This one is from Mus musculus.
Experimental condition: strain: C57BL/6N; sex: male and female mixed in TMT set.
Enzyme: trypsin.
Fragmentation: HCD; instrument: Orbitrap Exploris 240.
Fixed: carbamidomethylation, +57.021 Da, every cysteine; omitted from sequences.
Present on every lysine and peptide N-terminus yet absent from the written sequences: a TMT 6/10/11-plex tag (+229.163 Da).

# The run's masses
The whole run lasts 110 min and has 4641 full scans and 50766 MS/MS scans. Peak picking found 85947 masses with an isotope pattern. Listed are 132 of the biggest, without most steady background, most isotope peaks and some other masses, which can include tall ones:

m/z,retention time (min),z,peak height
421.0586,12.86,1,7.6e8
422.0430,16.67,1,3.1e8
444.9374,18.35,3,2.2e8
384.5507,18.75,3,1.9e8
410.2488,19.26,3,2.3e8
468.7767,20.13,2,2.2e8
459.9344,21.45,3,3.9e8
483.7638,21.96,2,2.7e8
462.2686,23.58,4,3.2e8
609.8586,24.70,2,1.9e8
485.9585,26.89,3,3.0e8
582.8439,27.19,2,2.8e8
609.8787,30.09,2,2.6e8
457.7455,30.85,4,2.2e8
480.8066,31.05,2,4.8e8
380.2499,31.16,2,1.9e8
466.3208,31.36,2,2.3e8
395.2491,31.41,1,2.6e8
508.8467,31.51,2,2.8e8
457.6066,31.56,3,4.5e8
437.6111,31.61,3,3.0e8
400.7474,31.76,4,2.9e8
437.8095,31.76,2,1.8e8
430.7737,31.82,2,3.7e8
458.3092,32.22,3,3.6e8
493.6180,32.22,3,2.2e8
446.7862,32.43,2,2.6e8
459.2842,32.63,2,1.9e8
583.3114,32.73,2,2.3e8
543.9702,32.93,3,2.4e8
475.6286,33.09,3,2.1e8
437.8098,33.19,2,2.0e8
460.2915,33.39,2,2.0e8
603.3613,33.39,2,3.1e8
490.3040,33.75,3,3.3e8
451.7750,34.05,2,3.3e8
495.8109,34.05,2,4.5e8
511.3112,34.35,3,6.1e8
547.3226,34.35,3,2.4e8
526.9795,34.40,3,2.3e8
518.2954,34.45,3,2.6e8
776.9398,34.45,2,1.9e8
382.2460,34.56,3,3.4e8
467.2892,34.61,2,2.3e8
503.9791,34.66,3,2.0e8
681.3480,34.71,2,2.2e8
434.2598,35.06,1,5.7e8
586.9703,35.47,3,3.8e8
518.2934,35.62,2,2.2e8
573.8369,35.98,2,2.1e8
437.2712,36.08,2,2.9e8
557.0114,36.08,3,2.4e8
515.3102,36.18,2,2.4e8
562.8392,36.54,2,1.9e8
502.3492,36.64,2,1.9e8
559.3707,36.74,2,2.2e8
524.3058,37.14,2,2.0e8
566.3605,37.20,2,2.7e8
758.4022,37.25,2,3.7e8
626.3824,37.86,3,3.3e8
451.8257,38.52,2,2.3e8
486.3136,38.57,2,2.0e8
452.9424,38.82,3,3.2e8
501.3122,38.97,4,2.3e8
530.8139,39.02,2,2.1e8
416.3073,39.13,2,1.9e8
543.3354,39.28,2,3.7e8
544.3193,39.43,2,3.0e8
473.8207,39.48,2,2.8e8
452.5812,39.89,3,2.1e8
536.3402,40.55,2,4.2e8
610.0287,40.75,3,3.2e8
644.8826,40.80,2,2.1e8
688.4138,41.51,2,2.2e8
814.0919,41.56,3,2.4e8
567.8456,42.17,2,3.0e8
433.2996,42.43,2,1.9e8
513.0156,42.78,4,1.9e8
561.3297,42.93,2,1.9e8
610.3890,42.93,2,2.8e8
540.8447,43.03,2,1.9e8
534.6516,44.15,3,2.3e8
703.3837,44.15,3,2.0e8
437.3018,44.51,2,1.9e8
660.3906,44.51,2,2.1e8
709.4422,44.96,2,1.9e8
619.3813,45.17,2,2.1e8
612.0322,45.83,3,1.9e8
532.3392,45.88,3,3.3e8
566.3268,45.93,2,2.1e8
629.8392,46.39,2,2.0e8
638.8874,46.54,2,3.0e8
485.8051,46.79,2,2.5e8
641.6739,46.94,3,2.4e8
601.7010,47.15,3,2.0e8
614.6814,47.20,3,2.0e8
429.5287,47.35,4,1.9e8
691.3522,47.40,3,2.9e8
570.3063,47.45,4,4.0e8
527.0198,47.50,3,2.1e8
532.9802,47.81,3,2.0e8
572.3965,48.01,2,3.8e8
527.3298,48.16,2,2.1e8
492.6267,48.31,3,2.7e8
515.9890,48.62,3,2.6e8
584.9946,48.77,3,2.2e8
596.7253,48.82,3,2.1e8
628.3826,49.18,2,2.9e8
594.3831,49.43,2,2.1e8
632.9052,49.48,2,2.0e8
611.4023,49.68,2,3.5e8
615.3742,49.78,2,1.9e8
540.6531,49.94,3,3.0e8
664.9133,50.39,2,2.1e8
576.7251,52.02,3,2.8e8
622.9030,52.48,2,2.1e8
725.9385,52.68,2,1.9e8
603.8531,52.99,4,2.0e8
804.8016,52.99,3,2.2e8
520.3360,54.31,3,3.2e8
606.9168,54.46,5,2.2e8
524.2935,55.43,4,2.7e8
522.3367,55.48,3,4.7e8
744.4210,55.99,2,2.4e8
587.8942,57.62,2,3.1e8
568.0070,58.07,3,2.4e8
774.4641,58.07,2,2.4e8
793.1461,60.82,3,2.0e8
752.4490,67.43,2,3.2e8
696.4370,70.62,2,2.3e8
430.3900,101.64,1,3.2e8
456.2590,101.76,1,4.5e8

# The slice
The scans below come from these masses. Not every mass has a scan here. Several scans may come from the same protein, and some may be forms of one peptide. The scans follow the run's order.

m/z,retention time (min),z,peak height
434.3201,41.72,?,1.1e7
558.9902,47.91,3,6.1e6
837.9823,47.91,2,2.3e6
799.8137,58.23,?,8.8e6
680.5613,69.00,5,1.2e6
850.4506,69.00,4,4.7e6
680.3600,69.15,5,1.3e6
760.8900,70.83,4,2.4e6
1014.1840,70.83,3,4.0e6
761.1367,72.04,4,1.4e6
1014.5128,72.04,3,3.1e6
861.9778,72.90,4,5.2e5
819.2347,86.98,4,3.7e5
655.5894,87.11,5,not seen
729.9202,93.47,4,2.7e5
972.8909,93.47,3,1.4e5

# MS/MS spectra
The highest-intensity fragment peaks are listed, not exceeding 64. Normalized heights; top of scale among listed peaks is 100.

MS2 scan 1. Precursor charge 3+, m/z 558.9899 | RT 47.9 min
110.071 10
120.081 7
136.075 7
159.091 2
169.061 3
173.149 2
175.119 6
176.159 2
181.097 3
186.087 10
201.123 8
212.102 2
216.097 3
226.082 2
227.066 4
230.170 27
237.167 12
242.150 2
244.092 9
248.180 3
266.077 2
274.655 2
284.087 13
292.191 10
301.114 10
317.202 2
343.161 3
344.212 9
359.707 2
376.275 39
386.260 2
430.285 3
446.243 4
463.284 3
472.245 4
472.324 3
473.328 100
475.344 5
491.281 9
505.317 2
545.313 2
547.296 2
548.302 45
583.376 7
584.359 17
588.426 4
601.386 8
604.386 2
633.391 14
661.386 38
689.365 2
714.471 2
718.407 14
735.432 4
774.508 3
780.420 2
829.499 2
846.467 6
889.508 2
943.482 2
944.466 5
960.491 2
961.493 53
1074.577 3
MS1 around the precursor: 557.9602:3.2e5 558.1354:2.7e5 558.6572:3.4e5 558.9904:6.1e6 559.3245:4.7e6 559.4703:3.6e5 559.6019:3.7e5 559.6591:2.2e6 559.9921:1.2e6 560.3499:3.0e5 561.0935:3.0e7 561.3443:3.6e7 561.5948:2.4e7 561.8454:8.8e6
Identified fragments:
m/z 376.275: y1 +K
m/z 473.328: y2 +P
m/z 237.167: y2++
m/z 601.386: y3 +Q
m/z 714.471: y4 +I
m/z 829.499: y5 +D
m/z 344.212: b1 +N
m/z 491.281: b2 +F
m/z 548.302: b3 +G
m/z 661.386: b4 +I
m/z 718.407: b5 +G
m/z 846.467: b6 +Q
m/z 961.493: b7 +D
m/z 1074.577: b8 +I
m/z 583.376: y3-H2O
m/z 584.359: y3-NH3
m/z 943.482: b7-H2O
m/z 944.466: b7-NH3
m/z 463.284: a2
m/z 633.391: a4
m/z 186.087: GQ internal
m/z 216.097: QD-CO internal
m/z 242.150: IQ internal
m/z 244.092: QD internal
m/z 301.114: GQD internal
m/z 120.081: immonium F
m/z 230.170: whole tag
Putative peptide: NFGIGQDIQPK, probability 99%

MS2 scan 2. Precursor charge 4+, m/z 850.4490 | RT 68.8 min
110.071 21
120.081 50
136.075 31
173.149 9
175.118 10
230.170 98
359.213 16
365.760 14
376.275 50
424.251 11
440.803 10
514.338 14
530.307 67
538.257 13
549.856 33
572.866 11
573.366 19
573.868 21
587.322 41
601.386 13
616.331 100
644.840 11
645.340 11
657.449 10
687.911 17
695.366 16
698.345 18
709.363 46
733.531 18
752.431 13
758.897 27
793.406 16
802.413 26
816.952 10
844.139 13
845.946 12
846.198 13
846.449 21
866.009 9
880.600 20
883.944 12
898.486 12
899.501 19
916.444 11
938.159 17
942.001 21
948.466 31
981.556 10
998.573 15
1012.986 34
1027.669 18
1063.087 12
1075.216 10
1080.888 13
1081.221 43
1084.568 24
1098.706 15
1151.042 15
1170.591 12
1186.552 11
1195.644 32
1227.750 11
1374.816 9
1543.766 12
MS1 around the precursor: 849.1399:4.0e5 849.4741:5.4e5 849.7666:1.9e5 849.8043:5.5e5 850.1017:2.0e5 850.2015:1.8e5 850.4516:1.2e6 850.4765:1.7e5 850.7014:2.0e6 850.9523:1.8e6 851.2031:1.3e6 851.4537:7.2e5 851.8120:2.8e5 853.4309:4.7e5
Identified fragments:
m/z 376.275: y1 +K
m/z 733.531: y2 +K
m/z 880.600: y3 +F
m/z 440.803: y3++
m/z 1027.669: y4 +F
m/z 514.338: y4++
m/z 1098.706: y5 +A
m/z 549.856: y5++
m/z 1227.750: y6 +E
m/z 1374.816: y7 +F
m/z 687.911: y7++
m/z 752.431: y8++ +E
m/z 816.952: y9++ +E
m/z 898.486: y10++ +Y
m/z 942.001: y11++ +S
m/z 1084.568: y14++ +GEV
m/z 1170.591: y16++ +GD
m/z 938.159: y18+++ +KN(+0.98)
m/z 359.213: b1 +E
m/z 587.322: b3 +LD
m/z 530.307: b5++ +KN(+0.98)
m/z 616.331: b7++ +GD
m/z 644.840: b8++ +G
m/z 709.363: b9++ +E
m/z 758.897: b10++ +V
m/z 802.413: b11++ +S
m/z 883.944: b12++ +Y
m/z 948.466: b13++ +E
m/z 1012.986: b14++ +E
m/z 1151.042: b16++ +FE
m/z 1186.552: b17++ +A
m/z 793.406: b11-H2O++
m/z 845.946: p-H2O++++
m/z 846.198: p-NH3++++
m/z 645.340: DKN(+0.98)G internal
m/z 120.081: immonium F
m/z 136.075: immonium Y
m/z 230.170: whole tag
m/z 846.449: p-NH3++++ 13C
Putative peptide: ELDKN(+0.98)GDGEVSYEEFEAFFKK, probability 99%

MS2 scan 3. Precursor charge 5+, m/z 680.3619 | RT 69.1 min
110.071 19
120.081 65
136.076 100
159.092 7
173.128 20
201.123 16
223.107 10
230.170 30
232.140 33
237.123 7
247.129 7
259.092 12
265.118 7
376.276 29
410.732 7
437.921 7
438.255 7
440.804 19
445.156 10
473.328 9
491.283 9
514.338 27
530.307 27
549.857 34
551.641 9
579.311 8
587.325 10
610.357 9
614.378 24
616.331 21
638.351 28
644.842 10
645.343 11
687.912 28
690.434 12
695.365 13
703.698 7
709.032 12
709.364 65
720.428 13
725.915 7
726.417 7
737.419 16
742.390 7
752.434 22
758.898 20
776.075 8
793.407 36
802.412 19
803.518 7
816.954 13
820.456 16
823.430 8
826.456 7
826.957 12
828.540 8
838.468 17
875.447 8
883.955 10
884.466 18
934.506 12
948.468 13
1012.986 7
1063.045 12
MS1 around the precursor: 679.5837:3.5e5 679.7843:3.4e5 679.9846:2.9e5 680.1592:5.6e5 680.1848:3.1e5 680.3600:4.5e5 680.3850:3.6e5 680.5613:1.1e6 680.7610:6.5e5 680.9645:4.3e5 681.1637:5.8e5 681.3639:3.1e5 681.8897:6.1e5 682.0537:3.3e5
Against scan 2, this peptide measures about 0.99 Da lighter. Recurring here: scan 2's b3, y1, y3++, y4++, y5++, y7++, y8++ and y9++.
Identified fragments:
m/z 376.276: y1 +K
m/z 440.804: y3++ +FK
m/z 514.338: y4++ +F
m/z 549.857: y5++ +A
m/z 614.378: y6++ +E
m/z 687.912: y7++ +F
m/z 752.434: y8++ +E
m/z 816.954: y9++ +E
m/z 587.325: b3 +ELD
m/z 793.407: b11-NH3++
m/z 120.081: immonium F
m/z 136.076: immonium Y
m/z 230.170: whole tag
Putative peptide: ELDKNGDGEVSYEEFEAFFKK, probability 90%

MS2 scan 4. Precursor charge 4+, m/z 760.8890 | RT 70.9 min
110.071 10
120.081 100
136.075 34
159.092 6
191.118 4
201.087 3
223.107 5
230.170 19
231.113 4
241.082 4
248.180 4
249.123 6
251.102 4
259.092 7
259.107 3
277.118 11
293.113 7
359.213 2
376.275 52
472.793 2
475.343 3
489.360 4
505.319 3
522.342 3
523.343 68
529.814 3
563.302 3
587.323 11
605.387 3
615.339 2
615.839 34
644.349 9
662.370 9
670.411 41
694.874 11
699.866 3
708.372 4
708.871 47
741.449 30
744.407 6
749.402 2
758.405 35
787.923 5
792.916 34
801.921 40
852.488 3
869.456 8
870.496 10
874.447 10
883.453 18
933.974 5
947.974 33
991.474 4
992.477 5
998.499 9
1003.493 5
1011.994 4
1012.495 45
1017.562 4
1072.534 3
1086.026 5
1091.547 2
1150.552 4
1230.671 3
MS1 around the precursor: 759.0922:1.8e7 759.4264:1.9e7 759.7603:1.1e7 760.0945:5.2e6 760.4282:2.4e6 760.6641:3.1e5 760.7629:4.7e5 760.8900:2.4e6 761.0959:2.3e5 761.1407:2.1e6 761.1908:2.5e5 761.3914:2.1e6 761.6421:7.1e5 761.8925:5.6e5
Relative to scan 2, the neutral mass is about 358.24 Da lighter. Shared peaks include that scan's b1, b3 and y1.
Identified fragments:
m/z 376.275: y1 +K
m/z 523.343: y2 +F
m/z 670.411: y3 +F
m/z 741.449: y4 +A
m/z 870.496: y5 +E
m/z 1017.562: y6 +F
m/z 359.213: b1 +E
m/z 587.323: b3 +LD
m/z 472.793: b4++ +K
m/z 529.814: b5++ +N
m/z 1230.671: b7 +GD
m/z 615.839: b7++
m/z 644.349: b8++ +G
m/z 708.871: b9++ +E
m/z 758.405: b10++ +V
m/z 801.921: b11++ +S
m/z 883.453: b12++ +Y
m/z 947.974: b13++ +E
m/z 1012.495: b14++ +E
m/z 1086.026: b15++ +F
m/z 1150.552: b16++ +E
m/z 852.488: y5-H2O
m/z 699.866: b9-H2O++
m/z 749.402: b10-H2O++
m/z 792.916: b11-H2O++
m/z 874.447: b12-H2O++
m/z 1003.493: b14-H2O++
m/z 201.087: EA internal
m/z 223.107: SY-CO internal
m/z 241.082: EE-H2O internal
m/z 249.123: EF-CO internal
m/z 251.102: SY internal
m/z 259.092: EE internal
m/z 259.107: EF-H2O internal
m/z 277.118: EF internal
m/z 293.113: YE internal
m/z 120.081: immonium F
m/z 136.075: immonium Y
m/z 230.170: whole tag
Putative peptide: ELDKNGDGEVSYEEFEAFFK, probability 99%

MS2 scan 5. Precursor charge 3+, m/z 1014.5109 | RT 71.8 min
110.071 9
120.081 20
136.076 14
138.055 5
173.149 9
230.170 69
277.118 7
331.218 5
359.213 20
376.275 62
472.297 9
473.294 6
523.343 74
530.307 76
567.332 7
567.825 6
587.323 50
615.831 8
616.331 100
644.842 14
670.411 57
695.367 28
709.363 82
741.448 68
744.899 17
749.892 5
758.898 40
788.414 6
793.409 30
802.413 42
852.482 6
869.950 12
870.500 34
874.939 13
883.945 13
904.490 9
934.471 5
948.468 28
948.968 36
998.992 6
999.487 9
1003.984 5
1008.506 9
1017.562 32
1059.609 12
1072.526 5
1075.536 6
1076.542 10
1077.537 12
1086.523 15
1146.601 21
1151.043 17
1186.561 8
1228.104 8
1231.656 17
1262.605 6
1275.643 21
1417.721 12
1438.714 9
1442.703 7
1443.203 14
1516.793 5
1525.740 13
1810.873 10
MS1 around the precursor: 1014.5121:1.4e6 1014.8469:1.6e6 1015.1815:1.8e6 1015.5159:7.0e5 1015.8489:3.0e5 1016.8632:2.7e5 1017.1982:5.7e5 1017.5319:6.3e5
Compared with scan 4, the neutral mass is about 0.98 Da heavier. Shared peaks include that scan's b1, b3, y1, y2, y3, y4, y5 and y6. Shifted by that mass, divided by the ion's charge: that scan's b5++ to 530.307, b7 to 1231.656, b7++ to 616.331, b8++ to 644.842, b9++ to 709.363.
Identified fragments:
m/z 376.275: y1 +K
m/z 523.343: y2 +F
m/z 670.411: y3 +F
m/z 741.448: y4 +A
m/z 870.500: y5 +E
m/z 1017.562: y6 +F
m/z 1146.601: y7 +E
m/z 1275.643: y8 +E
m/z 1438.714: y9 +Y
m/z 1525.740: y10 +S
m/z 1810.873: y13 +GEV
m/z 1228.104: y17++
m/z 359.213: b1 +E
m/z 472.297: b2 +L
m/z 587.323: b3 +D
m/z 1059.609: b5 +KN(+0.98)
m/z 530.307: b5++
m/z 1231.656: b7 +GD
m/z 616.331: b7++
m/z 644.842: b8++ +G
m/z 1417.721: b9 +E
m/z 709.363: b9++
m/z 1516.793: b10 +V
m/z 758.898: b10++
m/z 802.413: b11++ +S
m/z 883.945: b12++ +Y
m/z 948.468: b13++ +E
m/z 1086.523: b15++ +EF
m/z 1151.043: b16++ +E
m/z 1186.561: b17++ +A
m/z 852.482: y5-H2O
m/z 749.892: b10-H2O++
m/z 793.409: b11-H2O++
m/z 874.939: b12-H2O++
m/z 1003.984: b14-H2O++
m/z 331.218: a1
m/z 1008.506: p-H2O+++
m/z 277.118: EF internal
m/z 473.294: DK internal
m/z 120.081: immonium F
m/z 136.076: immonium Y
m/z 230.170: whole tag
m/z 948.968: b13++ 13C
Putative peptide: ELDKN(+0.98)GDGEVSYEEFEAFFK, probability 99%

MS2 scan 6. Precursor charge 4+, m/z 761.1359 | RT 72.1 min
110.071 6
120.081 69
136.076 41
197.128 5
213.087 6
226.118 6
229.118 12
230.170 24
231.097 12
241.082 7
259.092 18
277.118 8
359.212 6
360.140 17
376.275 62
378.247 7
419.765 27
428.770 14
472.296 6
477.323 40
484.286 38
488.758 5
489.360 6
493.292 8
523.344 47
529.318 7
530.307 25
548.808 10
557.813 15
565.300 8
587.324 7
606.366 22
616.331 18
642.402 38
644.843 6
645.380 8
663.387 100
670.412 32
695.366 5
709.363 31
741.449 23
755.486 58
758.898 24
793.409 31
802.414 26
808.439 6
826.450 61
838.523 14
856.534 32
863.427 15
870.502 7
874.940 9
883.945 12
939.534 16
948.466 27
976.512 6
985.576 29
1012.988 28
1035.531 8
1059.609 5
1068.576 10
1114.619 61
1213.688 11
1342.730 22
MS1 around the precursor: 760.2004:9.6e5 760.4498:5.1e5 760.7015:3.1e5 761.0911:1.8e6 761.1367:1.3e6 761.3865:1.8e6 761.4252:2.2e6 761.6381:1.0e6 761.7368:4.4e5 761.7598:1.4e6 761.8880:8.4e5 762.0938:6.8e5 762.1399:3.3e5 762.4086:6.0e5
The same neutral mass as scan 5, at another charge and at about the same time. Recurring here: scan 5's b10++, b11++, b12++, b13++, y1, y2, y3 and y4.
Identified fragments:
m/z 376.275: y1 +K
m/z 523.344: y2 +F
m/z 670.412: y3 +F
m/z 741.449: y4 +A
m/z 359.212: b1 +E
m/z 472.296: b2 +L
m/z 587.324: b3 +D
m/z 1059.609: b5 +KN(+0.98)
m/z 530.307: b5++
m/z 616.331: b7++ +GD
m/z 644.843: b8++ +G
m/z 709.363: b9++ +E
m/z 758.898: b10++ +V
m/z 802.414: b11++ +S
m/z 883.945: b12++ +Y
m/z 948.466: b13++ +E
m/z 1012.988: b14++ +E
m/z 793.409: b11-H2O++
m/z 874.940: b12-H2O++
m/z 229.118: LD internal
m/z 231.097: EE-CO internal
m/z 241.082: EE-H2O internal
m/z 259.092: EE internal
m/z 277.118: EF internal
m/z 120.081: immonium F
m/z 136.076: immonium Y
m/z 230.170: whole tag
Putative peptide: ELDKN(+0.98)GDGEVSYEEFEAFFK, probability 99%

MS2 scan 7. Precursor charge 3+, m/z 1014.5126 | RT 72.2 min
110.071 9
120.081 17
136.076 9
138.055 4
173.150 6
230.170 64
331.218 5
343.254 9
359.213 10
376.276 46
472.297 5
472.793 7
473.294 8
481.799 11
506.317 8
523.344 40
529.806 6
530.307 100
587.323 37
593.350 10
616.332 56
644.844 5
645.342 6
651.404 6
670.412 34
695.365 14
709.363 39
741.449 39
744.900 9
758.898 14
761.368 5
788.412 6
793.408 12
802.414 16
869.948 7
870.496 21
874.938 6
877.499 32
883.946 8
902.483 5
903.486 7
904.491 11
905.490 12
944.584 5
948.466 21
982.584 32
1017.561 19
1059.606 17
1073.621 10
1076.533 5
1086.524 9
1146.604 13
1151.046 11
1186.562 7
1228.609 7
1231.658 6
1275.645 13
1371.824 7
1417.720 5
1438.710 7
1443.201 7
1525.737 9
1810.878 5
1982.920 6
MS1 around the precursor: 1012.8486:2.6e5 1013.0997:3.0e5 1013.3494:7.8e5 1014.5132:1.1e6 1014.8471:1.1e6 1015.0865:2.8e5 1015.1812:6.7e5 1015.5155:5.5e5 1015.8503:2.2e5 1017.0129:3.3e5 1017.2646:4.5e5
The same neutral mass as scan 6, at another charge and at about the same time. The peaks in common include that scan's b10++, b11++, b12++, b13++, y1, y2, y3 and y4.
Identified fragments:
m/z 376.276: y1 +K
m/z 523.344: y2 +F
m/z 670.412: y3 +F
m/z 741.449: y4 +A
m/z 870.496: y5 +E
m/z 1017.561: y6 +F
m/z 1146.604: y7 +E
m/z 1275.645: y8 +E
m/z 1438.710: y9 +Y
m/z 1525.737: y10 +S
m/z 1810.878: y13 +GEV
m/z 1982.920: y15 +GD
m/z 359.213: b1 +E
m/z 472.297: b2 +L
m/z 587.323: b3 +D
m/z 944.584: b4 +K
m/z 472.793: b4++
m/z 1059.606: b5 +N(+0.98)
m/z 530.307: b5++
m/z 1231.658: b7 +GD
m/z 616.332: b7++
m/z 644.844: b8++ +G
m/z 1417.720: b9 +E
m/z 709.363: b9++
m/z 758.898: b10++ +V
m/z 802.414: b11++ +S
m/z 883.946: b12++ +Y
m/z 948.466: b13++ +E
m/z 1086.524: b15++ +EF
m/z 1151.046: b16++ +E
m/z 1186.562: b17++ +A
m/z 506.317: y2-NH3
m/z 793.408: b11-H2O++
m/z 874.938: b12-H2O++
m/z 331.218: a1
m/z 473.294: DK internal
m/z 645.342: DKN(+0.98)G internal
m/z 120.081: immonium F
m/z 136.076: immonium Y
m/z 230.170: whole tag
Putative peptide: ELDKN(+0.98)GDGEVSYEEFEAFFK, probability 99%

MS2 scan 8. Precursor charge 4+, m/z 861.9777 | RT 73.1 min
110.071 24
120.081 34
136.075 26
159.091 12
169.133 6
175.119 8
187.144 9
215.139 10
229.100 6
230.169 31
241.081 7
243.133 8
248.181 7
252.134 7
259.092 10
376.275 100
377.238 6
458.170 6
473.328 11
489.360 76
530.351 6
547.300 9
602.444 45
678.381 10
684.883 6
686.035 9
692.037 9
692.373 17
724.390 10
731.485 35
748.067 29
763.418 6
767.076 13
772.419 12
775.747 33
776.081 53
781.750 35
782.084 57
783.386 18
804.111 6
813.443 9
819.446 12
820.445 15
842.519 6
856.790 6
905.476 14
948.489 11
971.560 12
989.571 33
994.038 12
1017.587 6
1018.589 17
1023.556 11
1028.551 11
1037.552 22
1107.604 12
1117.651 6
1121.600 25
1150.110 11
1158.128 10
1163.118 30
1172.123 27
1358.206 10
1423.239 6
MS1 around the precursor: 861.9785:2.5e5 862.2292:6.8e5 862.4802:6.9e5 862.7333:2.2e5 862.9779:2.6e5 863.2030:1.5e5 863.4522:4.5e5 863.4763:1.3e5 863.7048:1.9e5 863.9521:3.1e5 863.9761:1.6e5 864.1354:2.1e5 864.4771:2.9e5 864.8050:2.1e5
Identified fragments:
m/z 376.275: y1 +K
m/z 489.360: y2 +I
m/z 602.444: y3 +L
m/z 731.485: y4 +E
m/z 989.571: y6 +EE
m/z 1023.556: y22+++
m/z 377.238: b1 +F
m/z 783.386: b4 +YQD
m/z 684.883: b7++ +LKD
m/z 820.445: b9++ +RD
m/z 547.300: b9+++
m/z 994.038: b12++ +VTF
m/z 1037.552: b13++ +S
m/z 692.037: b13+++
m/z 724.390: b14+++ +P
m/z 1121.600: b15++ +A
m/z 748.067: b15+++
m/z 1172.123: b16++ +T
m/z 781.750: b16+++
m/z 819.446: b17+++ +I
m/z 905.476: b19+++ +EE
m/z 948.489: b20+++ +E
m/z 842.519: y5-H2O
m/z 971.560: y6-H2O
m/z 1028.551: b13-H2O++
m/z 1163.118: b16-H2O++
m/z 187.144: TI-CO internal
m/z 215.139: TI internal
m/z 241.081: EE-H2O internal
m/z 243.133: IE internal
m/z 259.092: EE internal
m/z 120.081: immonium F
m/z 136.075: immonium Y
m/z 230.169: whole tag
m/z 692.373: b13+++ 13C
m/z 782.084: b16+++ 13C
Putative peptide: FYQDLKDRDVTFSPATIEEELIK, probability 99%

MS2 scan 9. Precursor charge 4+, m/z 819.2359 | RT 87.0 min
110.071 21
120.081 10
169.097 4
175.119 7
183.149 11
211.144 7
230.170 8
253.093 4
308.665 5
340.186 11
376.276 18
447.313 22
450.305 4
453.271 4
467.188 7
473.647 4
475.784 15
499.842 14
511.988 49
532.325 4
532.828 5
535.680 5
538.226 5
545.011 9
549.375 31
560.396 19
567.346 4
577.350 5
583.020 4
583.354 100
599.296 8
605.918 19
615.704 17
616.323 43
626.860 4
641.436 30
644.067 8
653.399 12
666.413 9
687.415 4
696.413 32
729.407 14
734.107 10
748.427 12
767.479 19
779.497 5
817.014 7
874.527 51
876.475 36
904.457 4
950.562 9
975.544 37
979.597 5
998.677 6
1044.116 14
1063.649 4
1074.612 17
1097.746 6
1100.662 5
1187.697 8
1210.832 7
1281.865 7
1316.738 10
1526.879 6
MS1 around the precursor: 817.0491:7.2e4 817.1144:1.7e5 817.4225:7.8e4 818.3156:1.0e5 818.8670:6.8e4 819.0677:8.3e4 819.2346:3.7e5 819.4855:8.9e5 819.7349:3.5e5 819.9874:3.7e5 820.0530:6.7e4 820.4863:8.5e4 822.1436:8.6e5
Identified fragments:
m/z 175.119: y1 +R
m/z 616.323: y5
m/z 308.665: y5++
m/z 729.407: y6 +L
m/z 876.475: y7 +F
m/z 975.544: y8 +V
m/z 1074.612: y9 +V
m/z 1187.697: y10 +L
m/z 1316.738: y11 +E
m/z 1526.879: y13 +PI
m/z 450.305: b4++
m/z 998.677: b5 +V
m/z 499.842: b5++
m/z 1097.746: b6 +V
m/z 549.375: b6++
m/z 1210.832: b7 +I
m/z 605.918: b7++
m/z 1281.865: b8 +A
m/z 641.436: b8++
m/z 473.647: b9+++ +H
m/z 767.479: b10++ +D
m/z 511.988: b10+++
m/z 817.014: b11++ +V
m/z 545.011: b11+++
m/z 874.527: b12++ +D
m/z 583.354: b12+++
m/z 615.704: b13+++ +P
m/z 979.597: b14++ +I
m/z 653.399: b14+++
m/z 1044.116: b15++ +E
m/z 696.413: b15+++
m/z 1100.662: b16++ +L
m/z 734.107: b16+++
m/z 599.296: y5-NH3
m/z 169.097: PA internal
m/z 183.149: PI-CO internal
m/z 211.144: PI internal
m/z 253.093: HD internal
m/z 340.186: PIE internal
m/z 453.271: PIEL internal
m/z 467.188: HDVD internal
m/z 110.071: immonium H
m/z 120.081: immonium F
m/z 230.170: whole tag
Putative peptide: KAQLVVIAHDVDPIELVVFLPALCR, probability 99%

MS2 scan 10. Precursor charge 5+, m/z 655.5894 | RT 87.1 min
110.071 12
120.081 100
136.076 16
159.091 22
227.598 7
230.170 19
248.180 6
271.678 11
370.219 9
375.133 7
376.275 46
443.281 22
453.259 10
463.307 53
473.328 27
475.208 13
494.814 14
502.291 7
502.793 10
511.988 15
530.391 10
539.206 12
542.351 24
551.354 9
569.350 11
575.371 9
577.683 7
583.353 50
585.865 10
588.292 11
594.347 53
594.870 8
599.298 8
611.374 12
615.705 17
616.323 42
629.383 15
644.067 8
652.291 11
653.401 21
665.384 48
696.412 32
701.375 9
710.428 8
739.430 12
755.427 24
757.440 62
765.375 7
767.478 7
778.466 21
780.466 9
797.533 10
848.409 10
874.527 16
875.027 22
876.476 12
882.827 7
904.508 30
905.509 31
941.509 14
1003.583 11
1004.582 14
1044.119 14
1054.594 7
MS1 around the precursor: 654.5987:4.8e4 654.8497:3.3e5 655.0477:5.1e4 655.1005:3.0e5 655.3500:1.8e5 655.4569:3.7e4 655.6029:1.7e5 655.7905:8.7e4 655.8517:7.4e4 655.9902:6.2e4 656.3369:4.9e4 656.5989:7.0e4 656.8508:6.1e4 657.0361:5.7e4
Same neutral mass as scan 9, in a different charge state and at about the same time. The peaks in common include that scan's b12++, b12+++, b13+++, b14+++, b15++, b15+++, y5 and y7.
Identified fragments:
m/z 616.323: y5
m/z 876.476: y7 +FL
m/z 594.347: y10++ +LVV
m/z 767.478: b10++
m/z 511.988: b10+++
m/z 874.527: b12++ +VD
m/z 583.353: b12+++
m/z 615.705: b13+++ +P
m/z 653.401: b14+++ +I
m/z 1044.119: b15++ +E
m/z 696.412: b15+++
m/z 599.298: y5-NH3
m/z 755.427: y13-NH3++
m/z 110.071: immonium H
m/z 120.081: immonium F
m/z 230.170: whole tag
m/z 875.027: b12++ 13C
Putative peptide: KAQLVVIAHDVDPIELVVFLPALCR, probability 85%; alternatively something else, probability 15%
Probable co-eluting peptide: NVVSQFVSSMSASADVLAMSK [z=4] - y1 376.275, b2 443.281, y2 463.307, b3 542.351, b4 629.383, y4 665.384, b5 757.440, y5 778.466, b6 904.508

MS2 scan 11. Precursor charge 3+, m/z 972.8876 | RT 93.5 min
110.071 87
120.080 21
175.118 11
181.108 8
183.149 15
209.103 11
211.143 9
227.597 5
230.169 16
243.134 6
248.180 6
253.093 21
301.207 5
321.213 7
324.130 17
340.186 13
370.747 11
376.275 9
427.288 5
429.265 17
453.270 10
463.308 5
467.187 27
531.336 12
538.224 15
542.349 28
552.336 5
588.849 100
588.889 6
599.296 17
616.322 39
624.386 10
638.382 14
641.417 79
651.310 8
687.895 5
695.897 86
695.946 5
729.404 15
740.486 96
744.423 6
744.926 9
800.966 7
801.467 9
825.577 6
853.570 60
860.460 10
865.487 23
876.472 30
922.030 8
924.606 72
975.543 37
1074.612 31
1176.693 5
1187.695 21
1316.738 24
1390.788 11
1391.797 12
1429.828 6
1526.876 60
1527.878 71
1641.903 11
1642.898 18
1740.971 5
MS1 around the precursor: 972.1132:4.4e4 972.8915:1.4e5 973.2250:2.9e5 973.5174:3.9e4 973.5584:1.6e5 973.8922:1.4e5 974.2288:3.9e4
Against scan 10, the neutral mass is about 357.27 Da lighter. Shared peaks include that scan's y5 and y7. Moved by the same mass, divided by the ion's charge: that scan's b10++ to 588.849 (b9++ here), b12++ to 695.897 (b11++ here), b15++ to 865.487 (b14++ here).
Identified fragments:
m/z 175.118: y1 +R
m/z 616.322: y5
m/z 729.404: y6 +L
m/z 876.472: y7 +F
m/z 975.543: y8 +V
m/z 1074.612: y9 +V
m/z 1187.695: y10 +L
m/z 1316.738: y11 +E
m/z 1429.828: y12 +I
m/z 1526.876: y13 +P
m/z 1641.903: y14 +D
m/z 1740.971: y15 +V
m/z 301.207: b1 +A
m/z 429.265: b2 +Q
m/z 542.349: b3 +L
m/z 641.417: b4 +V
m/z 740.486: b5 +V
m/z 853.570: b6 +I
m/z 924.606: b7 +A
m/z 531.336: b8++ +H
m/z 1176.693: b9 +D
m/z 588.849: b9++
m/z 638.382: b10++ +V
m/z 1390.788: b11 +D
m/z 695.897: b11++
m/z 744.423: b12++ +P
m/z 800.966: b13++ +I
m/z 865.487: b14++ +E
m/z 922.030: b15++ +L
m/z 599.296: y5-NH3
m/z 624.386: b4-NH3
m/z 825.577: a6
m/z 181.108: AH-CO internal
m/z 183.149: PI-CO internal
m/z 209.103: AH internal
m/z 211.143: PI internal
m/z 243.134: IE internal
m/z 253.093: HD internal
m/z 324.130: AHD internal
m/z 340.186: PIE internal
m/z 453.270: PIEL internal
m/z 467.187: HDVD internal
m/z 552.336: PIELV internal
m/z 110.071: immonium H
m/z 120.080: immonium F
m/z 230.169: whole tag
m/z 744.926: b12++ 13C
m/z 801.467: b13++ 13C
m/z 1391.797: b11 13C
m/z 1527.878: y13 13C
m/z 1642.898: y14 13C
Putative peptide: AQLVVIAHDVDPIELVVFLPALCR, probability 99%

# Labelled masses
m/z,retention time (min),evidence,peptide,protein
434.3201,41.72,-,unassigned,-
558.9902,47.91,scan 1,NFGIGQDIQPK,Rpl7a
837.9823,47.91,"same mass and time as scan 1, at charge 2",NFGIGQDIQPK,Rpl7a
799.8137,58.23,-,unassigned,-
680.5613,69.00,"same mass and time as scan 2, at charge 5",ELDKN(+0.98)GDGEVSYEEFEAFFKK,S100g
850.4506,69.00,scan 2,ELDKN(+0.98)GDGEVSYEEFEAFFKK,S100g
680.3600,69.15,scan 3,ELDKNGDGEVSYEEFEAFFKK,S100g
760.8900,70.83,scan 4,ELDKNGDGEVSYEEFEAFFK,S100g
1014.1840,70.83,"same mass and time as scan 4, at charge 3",ELDKNGDGEVSYEEFEAFFK,S100g
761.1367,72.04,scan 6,ELDKN(+0.98)GDGEVSYEEFEAFFK,S100g
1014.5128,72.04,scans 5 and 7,ELDKN(+0.98)GDGEVSYEEFEAFFK,S100g
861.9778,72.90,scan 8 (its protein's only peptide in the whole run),FYQDLKDRDVTFSPATIEEELIK,Manf (rests on one peptide)
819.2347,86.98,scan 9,KAQLVVIAHDVDPIELVVFLPALCR,Rpl7a
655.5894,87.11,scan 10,KAQLVVIAHDVDPIELVVFLPALCR,Rpl7a
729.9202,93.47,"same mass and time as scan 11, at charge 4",AQLVVIAHDVDPIELVVFLPALCR,Rpl7a
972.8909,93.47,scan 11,AQLVVIAHDVDPIELVVFLPALCR,Rpl7a

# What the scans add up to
- Scans 1, 9, 10 and 11: 3 peptides of Large ribosomal subunit protein eL8 (Rpl7a, P12970). These scans cover residues 38-48 and 151-175 of its 266 residues.
- Scans 2, 3, 4, 5, 6 and 7: 2 peptides of Protein S100-G (S100g, P97816). These scans cover residues 56-76 of its 79 residues.